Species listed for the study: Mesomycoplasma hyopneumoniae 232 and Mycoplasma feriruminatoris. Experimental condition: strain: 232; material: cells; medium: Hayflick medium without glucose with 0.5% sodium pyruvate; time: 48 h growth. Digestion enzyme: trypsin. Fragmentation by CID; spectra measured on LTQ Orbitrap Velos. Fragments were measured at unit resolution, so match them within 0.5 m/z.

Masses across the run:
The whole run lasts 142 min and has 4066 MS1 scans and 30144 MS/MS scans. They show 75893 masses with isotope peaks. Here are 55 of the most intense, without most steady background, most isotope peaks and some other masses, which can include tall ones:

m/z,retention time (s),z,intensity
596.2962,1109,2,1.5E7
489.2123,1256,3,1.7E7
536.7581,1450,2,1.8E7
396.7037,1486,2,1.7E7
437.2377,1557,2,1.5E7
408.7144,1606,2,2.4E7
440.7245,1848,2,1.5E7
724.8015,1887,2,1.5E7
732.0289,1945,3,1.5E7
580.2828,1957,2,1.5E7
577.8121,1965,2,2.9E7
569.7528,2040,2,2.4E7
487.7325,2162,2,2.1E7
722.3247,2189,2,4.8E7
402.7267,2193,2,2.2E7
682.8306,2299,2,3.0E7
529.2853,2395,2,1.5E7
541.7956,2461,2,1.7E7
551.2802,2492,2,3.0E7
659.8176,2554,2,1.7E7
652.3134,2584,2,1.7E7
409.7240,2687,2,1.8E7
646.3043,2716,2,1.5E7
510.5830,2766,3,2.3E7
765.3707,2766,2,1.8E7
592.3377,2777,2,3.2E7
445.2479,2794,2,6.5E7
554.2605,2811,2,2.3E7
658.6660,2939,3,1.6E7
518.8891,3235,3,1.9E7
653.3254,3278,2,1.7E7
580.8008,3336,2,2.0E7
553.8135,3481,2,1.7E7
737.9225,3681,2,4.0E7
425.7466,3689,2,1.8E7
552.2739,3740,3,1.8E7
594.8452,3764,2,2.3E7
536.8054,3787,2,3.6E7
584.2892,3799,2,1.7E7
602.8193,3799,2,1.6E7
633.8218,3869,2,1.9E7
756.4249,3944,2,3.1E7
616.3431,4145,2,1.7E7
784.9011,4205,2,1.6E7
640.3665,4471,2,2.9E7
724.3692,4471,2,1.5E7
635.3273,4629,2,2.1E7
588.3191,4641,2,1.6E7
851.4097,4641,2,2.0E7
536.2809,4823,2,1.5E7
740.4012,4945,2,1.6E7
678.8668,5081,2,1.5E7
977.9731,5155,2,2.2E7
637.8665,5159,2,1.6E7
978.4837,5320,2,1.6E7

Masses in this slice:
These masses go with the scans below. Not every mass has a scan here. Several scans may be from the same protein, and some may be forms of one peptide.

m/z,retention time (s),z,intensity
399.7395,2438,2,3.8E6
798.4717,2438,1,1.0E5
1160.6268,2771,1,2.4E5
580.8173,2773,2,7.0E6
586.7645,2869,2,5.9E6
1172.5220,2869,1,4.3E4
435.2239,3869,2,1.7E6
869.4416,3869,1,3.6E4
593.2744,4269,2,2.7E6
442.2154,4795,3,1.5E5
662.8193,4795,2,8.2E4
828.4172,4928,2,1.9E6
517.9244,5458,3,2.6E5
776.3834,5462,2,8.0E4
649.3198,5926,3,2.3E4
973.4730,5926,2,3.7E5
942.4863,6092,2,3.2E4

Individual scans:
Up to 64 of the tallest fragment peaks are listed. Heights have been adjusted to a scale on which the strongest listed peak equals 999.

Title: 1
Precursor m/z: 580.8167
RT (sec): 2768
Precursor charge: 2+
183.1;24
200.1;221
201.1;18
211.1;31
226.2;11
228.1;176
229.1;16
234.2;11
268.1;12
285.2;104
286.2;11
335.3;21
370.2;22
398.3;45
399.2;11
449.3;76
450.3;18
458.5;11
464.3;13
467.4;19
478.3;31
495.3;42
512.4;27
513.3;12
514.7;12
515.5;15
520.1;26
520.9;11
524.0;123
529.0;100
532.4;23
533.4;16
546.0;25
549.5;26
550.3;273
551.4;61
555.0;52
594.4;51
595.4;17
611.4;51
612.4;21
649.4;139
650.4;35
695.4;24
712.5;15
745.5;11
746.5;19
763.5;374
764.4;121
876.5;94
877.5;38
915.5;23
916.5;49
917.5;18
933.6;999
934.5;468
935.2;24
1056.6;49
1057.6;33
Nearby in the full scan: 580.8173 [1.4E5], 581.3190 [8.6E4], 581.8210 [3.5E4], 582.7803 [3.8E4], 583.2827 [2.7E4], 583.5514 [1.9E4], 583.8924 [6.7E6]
Assigned peaks: 200.1 is a2 | 211.1 is b2-NH3 | 228.1 is b2 | 234.2 is y2 | 285.2 is b3 | 335.3 is y3 | 370.2 is a4 | 398.3 is b4 | 399.2 is b4 iso1 | 449.3 is y4 | 450.3 is y4 iso1 | 495.3 is b5-NH3 | 512.4 is b5 | 513.3 is b5 iso1 | 524.0 is y10²⁺ | 532.4 is y5-H2O | 550.3 is y5 | 551.4 is y5 iso1 | 594.4 is b6-NH3 | 595.4 is b6-NH3 iso1 | 611.4 is b6 | 612.4 is b6 iso1 | 649.4 is y6 | 650.4 is y6 iso1 | 695.4 is b7-NH3 | 712.5 is b7 | 763.5 is y7 | 764.4 is y7 iso1 | 876.5 is y8 | 877.5 is y8 iso1 | 915.5 is y9-H2O | 916.5 is y9-NH3 | 917.5 is y9-NH3 iso1 | 933.6 is y9 | 934.5 is y9 iso1
Likeliest peptide: NIGLNVTNTSK [secure, 99%]

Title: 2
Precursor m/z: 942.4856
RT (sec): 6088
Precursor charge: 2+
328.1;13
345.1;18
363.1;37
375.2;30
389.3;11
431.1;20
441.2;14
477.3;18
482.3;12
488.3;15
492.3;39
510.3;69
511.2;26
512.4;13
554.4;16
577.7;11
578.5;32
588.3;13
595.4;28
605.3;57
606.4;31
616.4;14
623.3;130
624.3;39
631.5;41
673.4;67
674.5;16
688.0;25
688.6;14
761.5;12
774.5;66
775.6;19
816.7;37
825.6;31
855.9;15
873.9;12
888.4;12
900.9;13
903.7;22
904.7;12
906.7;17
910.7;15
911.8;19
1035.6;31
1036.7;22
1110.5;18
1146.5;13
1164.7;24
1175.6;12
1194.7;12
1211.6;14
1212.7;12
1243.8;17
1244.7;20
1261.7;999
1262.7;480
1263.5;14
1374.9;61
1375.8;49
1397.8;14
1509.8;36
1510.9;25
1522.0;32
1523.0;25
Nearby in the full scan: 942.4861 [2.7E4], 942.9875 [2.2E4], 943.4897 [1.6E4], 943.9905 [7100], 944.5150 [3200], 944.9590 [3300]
Assigned peaks: 363.1 is b3 | 375.2 is y3 | 492.3 is b4-H2O | 510.3 is b4 | 511.2 is b4 iso1 | 595.4 is a5 | 605.3 is b5-H2O | 623.3 is b5 | 624.3 is b5 iso1 | 631.5 is y11²⁺ | 673.4 is y6 | 674.5 is y6 iso1 | 688.0 is y12²⁺ | 774.5 is y7 | 775.6 is y7 iso1 | 816.7 is y14-H2O²⁺ | 825.6 is y14²⁺ | 903.7 is y8-H2O | 904.7 is y8-H2O iso1 | 1035.6 is y9 | 1036.7 is y9 iso1 | 1164.7 is y10 | 1244.7 is y11-NH3 | 1261.7 is y11 | 1262.7 is y11 iso1 | 1374.9 is y12 | 1375.8 is y12 iso1 | 1509.8 is b13 | 1510.9 is b13 iso1 | 1522.0 is y13 | 1523.0 is y13 iso1
Likeliest peptide: SFQFLPENFTGQISLR [secure, 99%]

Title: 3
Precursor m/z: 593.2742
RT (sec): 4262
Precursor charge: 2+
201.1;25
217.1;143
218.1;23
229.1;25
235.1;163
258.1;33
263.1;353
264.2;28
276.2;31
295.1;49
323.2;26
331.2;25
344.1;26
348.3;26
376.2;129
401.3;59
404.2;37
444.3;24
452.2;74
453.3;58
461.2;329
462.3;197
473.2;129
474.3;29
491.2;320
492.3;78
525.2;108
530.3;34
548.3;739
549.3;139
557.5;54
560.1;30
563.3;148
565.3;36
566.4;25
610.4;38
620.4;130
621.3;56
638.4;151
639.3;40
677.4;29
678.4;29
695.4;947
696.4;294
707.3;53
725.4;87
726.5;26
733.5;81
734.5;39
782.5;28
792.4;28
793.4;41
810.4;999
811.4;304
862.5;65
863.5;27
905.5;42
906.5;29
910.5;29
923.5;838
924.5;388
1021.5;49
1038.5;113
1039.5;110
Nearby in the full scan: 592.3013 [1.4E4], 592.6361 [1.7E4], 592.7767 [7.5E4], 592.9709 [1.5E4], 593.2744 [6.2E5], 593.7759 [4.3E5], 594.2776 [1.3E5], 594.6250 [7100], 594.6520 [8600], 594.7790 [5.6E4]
Assigned peaks: 235.1 is a2 | 258.1 is y2-H2O | 263.1 is b2 | 276.2 is y2 | 376.2 is b3 | 404.2 is y3 | 444.3 is y4-NH3 | 461.2 is y4 | 473.2 is b4-H2O | 474.3 is b4-H2O iso1 | 491.2 is b4 | 492.3 is b4 iso1 | 530.3 is y5-H2O | 548.3 is y5 | 549.3 is y5 iso1 | 620.4 is b5-H2O | 621.3 is b5-H2O iso1 | 638.4 is b5 | 639.3 is b5 iso1 | 677.4 is y6-H2O | 695.4 is y6 | 696.4 is y6 iso1 | 707.3 is b6-H2O | 725.4 is b6 | 726.5 is b6 iso1 | 782.5 is b7 | 792.4 is y7-H2O | 793.4 is y7-NH3 | 810.4 is y7 | 811.4 is y7 iso1 | 905.5 is y8-H2O | 910.5 is b8 | 923.5 is y8 | 924.5 is y8 iso1 | 1038.5 is y9
Likeliest peptide: FDLDFSGQEK [secure, 99%]

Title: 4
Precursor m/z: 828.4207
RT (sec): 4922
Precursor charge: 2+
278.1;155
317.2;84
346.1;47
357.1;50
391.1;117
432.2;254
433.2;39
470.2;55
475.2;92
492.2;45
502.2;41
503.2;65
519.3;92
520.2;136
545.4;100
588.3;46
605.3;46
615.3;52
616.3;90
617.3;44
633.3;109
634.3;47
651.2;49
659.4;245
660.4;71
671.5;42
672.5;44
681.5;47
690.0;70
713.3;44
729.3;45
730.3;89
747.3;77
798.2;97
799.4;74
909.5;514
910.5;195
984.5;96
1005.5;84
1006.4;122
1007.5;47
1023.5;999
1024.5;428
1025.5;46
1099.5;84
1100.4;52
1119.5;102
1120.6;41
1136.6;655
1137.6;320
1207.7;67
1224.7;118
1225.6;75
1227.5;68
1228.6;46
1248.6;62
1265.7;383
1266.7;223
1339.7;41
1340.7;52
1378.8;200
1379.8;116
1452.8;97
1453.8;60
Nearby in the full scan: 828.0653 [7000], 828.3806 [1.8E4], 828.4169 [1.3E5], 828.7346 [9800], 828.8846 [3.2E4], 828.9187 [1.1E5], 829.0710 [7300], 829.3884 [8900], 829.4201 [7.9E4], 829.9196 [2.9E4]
Assigned peaks: 278.1 is b2 | 317.2 is y3 | 391.1 is b3 | 432.2 is y4 | 433.2 is y4 iso1 | 492.2 is a4 | 502.2 is b4-H2O | 503.2 is b4-NH3 | 520.2 is b4 | 545.4 is y5 | 605.3 is a5 | 615.3 is b5-H2O | 616.3 is b5-NH3 | 617.3 is b5-NH3 iso1 | 633.3 is b5 | 634.3 is b5 iso1 | 659.4 is y6 | 660.4 is y6 iso1 | 690.0 is y12²⁺ | 729.3 is b6-H2O | 730.3 is b6-NH3 | 747.3 is b6 | 909.5 is y8 | 910.5 is y8 iso1 | 1005.5 is y9-H2O | 1006.4 is y9-NH3 | 1007.5 is y9-NH3 iso1 | 1023.5 is y9 | 1024.5 is y9 iso1 | 1119.5 is y10-NH3 | 1120.6 is y10-NH3 iso1 | 1136.6 is y10 | 1137.6 is y10 iso1 | 1207.7 is b10-NH3 | 1224.7 is b10 | 1225.6 is b10 iso1 | 1248.6 is y11-NH3 | 1265.7 is y11 | 1266.7 is y11 iso1 | 1339.7 is b11 | 1378.8 is y12 | 1379.8 is y12 iso1 | 1452.8 is b12 | 1453.8 is b12 iso1
Likeliest peptide: YNLELNSYNIDLGK [secure, 99%]

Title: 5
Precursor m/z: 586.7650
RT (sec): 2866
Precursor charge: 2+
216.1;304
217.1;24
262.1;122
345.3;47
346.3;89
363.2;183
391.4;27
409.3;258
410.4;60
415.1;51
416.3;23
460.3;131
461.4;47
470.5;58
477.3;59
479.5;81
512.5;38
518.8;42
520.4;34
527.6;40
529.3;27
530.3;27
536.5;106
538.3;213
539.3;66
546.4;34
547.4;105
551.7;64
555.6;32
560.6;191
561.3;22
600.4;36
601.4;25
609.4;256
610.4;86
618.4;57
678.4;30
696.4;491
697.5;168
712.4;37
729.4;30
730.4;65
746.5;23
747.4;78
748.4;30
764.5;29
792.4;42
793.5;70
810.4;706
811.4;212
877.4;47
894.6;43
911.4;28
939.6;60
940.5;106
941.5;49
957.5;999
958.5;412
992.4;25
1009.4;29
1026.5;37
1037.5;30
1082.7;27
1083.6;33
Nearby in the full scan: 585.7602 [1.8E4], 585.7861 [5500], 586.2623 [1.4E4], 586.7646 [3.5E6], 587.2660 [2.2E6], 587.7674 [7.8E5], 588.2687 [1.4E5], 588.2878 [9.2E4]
Assigned peaks: 216.1 is b2 | 262.1 is y2 | 345.3 is b3-H2O | 346.3 is b3-NH3 | 363.2 is b3 | 409.3 is y3 | 410.4 is y3 iso1 | 460.3 is b4-NH3 | 461.4 is b4-NH3 iso1 | 477.3 is b4 | 479.5 is y8²⁺ | 536.5 is y9²⁺ | 538.3 is y4 | 539.3 is y4 iso1 | 547.4 is b5-NH3 | 609.4 is y5 | 610.4 is y5 iso1 | 678.4 is y6-H2O | 696.4 is y6 | 697.5 is y6 iso1 | 747.4 is b7-NH3 | 748.4 is b7-NH3 iso1 | 764.5 is b7 | 792.4 is y7-H2O | 793.5 is y7-NH3 | 810.4 is y7 | 811.4 is y7 iso1 | 911.4 is b8 | 939.6 is y8-H2O | 940.5 is y8-NH3 | 941.5 is y8-NH3 iso1 | 957.5 is y8 | 958.5 is y8 iso1 | 1009.4 is b9-NH3 | 1026.5 is b9
Likeliest peptide: TNFNSAEFDK [secure, 99%]

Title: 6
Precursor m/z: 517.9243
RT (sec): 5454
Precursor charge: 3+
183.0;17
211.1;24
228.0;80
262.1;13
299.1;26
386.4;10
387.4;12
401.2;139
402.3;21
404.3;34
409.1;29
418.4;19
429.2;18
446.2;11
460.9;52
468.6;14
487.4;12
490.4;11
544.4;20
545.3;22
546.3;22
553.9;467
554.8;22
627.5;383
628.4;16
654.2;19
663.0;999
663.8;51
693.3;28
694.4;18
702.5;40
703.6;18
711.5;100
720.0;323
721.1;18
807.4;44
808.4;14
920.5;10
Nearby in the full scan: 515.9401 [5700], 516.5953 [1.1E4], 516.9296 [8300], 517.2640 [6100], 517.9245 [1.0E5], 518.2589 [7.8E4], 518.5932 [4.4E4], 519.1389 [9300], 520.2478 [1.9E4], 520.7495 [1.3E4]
Assigned peaks: 211.1 is b2-NH3 | 228.0 is b2 | 299.1 is b3 | 404.3 is y6²⁺ | 409.1 is y3 | 460.9 is y7²⁺ | 546.3 is y4 | 553.9 is y9²⁺ | 627.5 is y10²⁺ | 663.0 is y11²⁺ | 693.3 is y5 | 711.5 is y12-NH3²⁺ | 720.0 is y12²⁺ | 807.4 is y6 | 808.4 is y6 iso1
Likeliest peptide: LNAFDALNFHFDK [secure, 99%]

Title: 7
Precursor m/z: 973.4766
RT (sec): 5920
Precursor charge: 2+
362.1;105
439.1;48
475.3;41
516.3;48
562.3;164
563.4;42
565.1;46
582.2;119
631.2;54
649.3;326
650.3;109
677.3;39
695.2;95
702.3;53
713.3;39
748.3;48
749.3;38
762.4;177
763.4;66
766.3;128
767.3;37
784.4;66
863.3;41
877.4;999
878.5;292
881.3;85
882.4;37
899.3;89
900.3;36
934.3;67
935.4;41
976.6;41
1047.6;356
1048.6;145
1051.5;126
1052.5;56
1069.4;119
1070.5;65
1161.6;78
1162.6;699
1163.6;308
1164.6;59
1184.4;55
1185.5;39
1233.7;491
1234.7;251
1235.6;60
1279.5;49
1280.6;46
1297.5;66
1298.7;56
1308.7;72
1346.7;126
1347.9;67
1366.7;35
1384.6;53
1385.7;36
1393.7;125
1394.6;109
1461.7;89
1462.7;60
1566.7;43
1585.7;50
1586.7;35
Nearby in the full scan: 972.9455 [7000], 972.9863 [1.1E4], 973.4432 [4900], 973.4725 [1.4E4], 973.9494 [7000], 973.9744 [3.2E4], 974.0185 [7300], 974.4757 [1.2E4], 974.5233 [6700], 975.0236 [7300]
Assigned peaks: 362.1 is y3 | 475.3 is y4 | 562.3 is y5 | 563.4 is y5 iso1 | 582.2 is b5-H2O | 649.3 is y6 | 650.3 is y6 iso1 | 695.2 is b6-H2O | 713.3 is b6 | 762.4 is y7 | 763.4 is y7 iso1 | 766.3 is b7-H2O | 784.4 is b7 | 877.4 is y8 | 878.5 is y8 iso1 | 881.3 is b8-H2O | 882.4 is b8-H2O iso1 | 899.3 is b8 | 900.3 is b8 iso1 | 976.6 is y9 | 1047.6 is y10 | 1048.6 is y10 iso1 | 1051.5 is b10-H2O | 1069.4 is b10 | 1070.5 is b10 iso1 | 1162.6 is y11 | 1163.6 is y11 iso1 | 1184.4 is b11 | 1185.5 is b11 iso1 | 1233.7 is y12 | 1234.7 is y12 iso1 | 1279.5 is b12-H2O | 1297.5 is b12 | 1298.7 is b12 iso1 | 1346.7 is y13 | 1347.9 is y13 iso1 | 1366.7 is b13-H2O | 1384.6 is b13 | 1385.7 is b13 iso1 | 1461.7 is y14 | 1462.7 is y14 iso1 | 1566.7 is b15-H2O
Likeliest peptide: SYSFDLADAVDLSSLSQK [secure, 99%]

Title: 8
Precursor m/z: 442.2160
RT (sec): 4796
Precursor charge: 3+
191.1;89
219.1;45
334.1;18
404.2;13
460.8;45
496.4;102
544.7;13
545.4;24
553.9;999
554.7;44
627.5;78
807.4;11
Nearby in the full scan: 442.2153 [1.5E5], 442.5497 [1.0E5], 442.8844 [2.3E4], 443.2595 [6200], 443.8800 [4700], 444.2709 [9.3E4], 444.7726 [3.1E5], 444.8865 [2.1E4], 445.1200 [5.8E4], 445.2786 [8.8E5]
Relative to scan 6, this peptide measures about 227.12 Da lighter. Shared peaks include scan 6's y6, y7²⁺, y9²⁺ and y10²⁺.
Assigned peaks: 191.1 is a2 | 219.1 is b2 | 334.1 is b3 | 460.8 is y7²⁺ | 496.4 is y8²⁺ | 553.9 is y9²⁺ | 627.5 is y10²⁺ | 807.4 is y6
Likeliest peptide: AFDALNFHFDK [secure, 99%]

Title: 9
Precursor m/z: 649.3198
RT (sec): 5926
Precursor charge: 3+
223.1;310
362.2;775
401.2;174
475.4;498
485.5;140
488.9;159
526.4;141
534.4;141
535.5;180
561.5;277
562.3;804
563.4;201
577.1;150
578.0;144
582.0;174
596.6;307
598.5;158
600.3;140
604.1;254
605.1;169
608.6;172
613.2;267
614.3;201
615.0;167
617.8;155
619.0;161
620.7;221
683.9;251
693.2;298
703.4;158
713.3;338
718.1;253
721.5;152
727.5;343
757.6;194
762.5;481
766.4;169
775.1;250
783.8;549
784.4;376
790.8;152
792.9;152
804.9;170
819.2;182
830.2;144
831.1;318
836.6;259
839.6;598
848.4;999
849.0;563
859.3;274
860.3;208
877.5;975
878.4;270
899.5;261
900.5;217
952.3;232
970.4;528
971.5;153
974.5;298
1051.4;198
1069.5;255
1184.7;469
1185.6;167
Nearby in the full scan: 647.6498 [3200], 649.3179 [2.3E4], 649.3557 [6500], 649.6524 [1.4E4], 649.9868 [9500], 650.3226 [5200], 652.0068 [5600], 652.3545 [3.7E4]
The same neutral mass as scan 7, in a different charge state and at about the same time. Shared peaks include scan 7's b8, b10, b11, y3, y4, y5, y7 and y8.
Assigned peaks: 223.1 is a2 | 362.2 is y3 | 475.4 is y4 | 488.9 is y9²⁺ | 526.4 is b10-H2O²⁺ | 535.5 is b10²⁺ | 562.3 is y5 | 563.4 is y5 iso1 | 582.0 is y11²⁺ | 600.3 is b5 | 683.9 is b13-H2O²⁺ | 693.2 is b13²⁺ | 713.3 is b6 | 727.5 is b14-H2O²⁺ | 762.5 is y7 | 766.4 is b7-H2O | 783.8 is b15-H2O²⁺ | 784.4 is b7 | 792.9 is b15²⁺ | 804.9 is y15²⁺ | 836.6 is b16²⁺ | 848.4 is y16²⁺ | 877.5 is y8 | 878.4 is y8 iso1 | 899.5 is b8 | 970.4 is b9 | 971.5 is b9 iso1 | 1069.5 is b10 | 1184.7 is b11 | 1185.6 is b11 iso1
Likeliest peptide: SYSFDLADAVDLSSLSQK [secure, 99%]

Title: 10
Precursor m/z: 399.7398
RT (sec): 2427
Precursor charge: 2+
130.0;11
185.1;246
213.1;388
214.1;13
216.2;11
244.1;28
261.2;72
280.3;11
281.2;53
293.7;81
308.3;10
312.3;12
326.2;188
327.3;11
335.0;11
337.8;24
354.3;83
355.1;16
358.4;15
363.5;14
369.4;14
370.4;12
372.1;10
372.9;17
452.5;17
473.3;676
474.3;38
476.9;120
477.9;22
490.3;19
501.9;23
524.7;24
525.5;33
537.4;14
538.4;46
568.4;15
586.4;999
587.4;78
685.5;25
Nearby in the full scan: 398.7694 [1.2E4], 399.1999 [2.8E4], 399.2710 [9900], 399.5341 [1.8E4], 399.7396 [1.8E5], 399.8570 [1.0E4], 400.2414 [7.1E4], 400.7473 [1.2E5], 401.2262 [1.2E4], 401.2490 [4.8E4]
Assigned peaks: 185.1 is a2 | 213.1 is b2 | 244.1 is y2-NH3 | 261.2 is y2 | 293.7 is y5²⁺ | 326.2 is b3 | 473.3 is y4 | 474.3 is y4 iso1 | 538.4 is b5 | 586.4 is y5 | 587.4 is y5 iso1 | 685.5 is y6
Likeliest peptide: LVIPDNK [secure, 98%]

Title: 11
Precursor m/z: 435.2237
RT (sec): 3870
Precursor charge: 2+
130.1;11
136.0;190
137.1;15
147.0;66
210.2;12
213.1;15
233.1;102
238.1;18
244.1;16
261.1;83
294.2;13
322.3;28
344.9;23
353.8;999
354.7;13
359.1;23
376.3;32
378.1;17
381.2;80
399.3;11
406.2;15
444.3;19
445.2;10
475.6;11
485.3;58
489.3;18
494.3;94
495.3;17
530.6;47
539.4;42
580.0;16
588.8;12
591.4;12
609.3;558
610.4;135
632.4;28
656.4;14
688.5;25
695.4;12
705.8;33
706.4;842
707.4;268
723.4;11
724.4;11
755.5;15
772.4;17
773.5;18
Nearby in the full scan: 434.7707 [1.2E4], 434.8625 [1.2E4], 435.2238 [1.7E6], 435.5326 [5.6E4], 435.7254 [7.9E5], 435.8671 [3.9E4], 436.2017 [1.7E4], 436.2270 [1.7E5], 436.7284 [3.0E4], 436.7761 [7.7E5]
Assigned peaks: 147.0 is y1 | 233.1 is a2 | 261.1 is b2 | 344.9 is y6-H2O²⁺ | 353.8 is y6²⁺ | 359.1 is b3-NH3 | 376.3 is b3 | 381.2 is y3 | 494.3 is y4 | 495.3 is y4 iso1 | 609.3 is y5 | 610.4 is y5 iso1 | 688.5 is y6-H2O | 706.4 is y6 | 707.4 is y6 iso1
Likeliest peptide: YPDLSFK [secure, 99%]

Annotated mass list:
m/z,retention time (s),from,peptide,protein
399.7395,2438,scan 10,LVIPDNK,mhp384
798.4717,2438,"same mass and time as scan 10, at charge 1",LVIPDNK,mhp384
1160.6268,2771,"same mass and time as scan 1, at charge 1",NIGLNVTNTSK,mhp384
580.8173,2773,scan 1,NIGLNVTNTSK,mhp384
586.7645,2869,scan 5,TNFNSAEFDK,mhp384
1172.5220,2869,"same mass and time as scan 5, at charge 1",TNFNSAEFDK,mhp384
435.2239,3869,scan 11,YPDLSFK,mhp384
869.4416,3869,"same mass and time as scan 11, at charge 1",YPDLSFK,mhp384
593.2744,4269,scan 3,FDLDFSGQEK,mhp384
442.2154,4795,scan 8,AFDALNFHFDK,mhp384
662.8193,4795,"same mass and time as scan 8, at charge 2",AFDALNFHFDK,mhp384
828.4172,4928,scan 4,YNLELNSYNIDLGK,mhp384
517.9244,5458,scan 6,LNAFDALNFHFDK,mhp384
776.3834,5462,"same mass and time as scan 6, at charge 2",LNAFDALNFHFDK,mhp384
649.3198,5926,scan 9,SYSFDLADAVDLSSLSQK,mhp384
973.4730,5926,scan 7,SYSFDLADAVDLSSLSQK,mhp384
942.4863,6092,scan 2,SFQFLPENFTGQISLR,mhp384

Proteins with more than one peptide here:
- Scans 1, 2, 3, 4, 5, 6, 7, 8, 9, 10 and 11: 10 peptides of Lppt protein (mhp384, Q600S0, Mesomycoplasma hyopneumoniae). These scans cover residues 37-50, 58-67, 82-126, 138-148 and 156-181 of its 957 residues.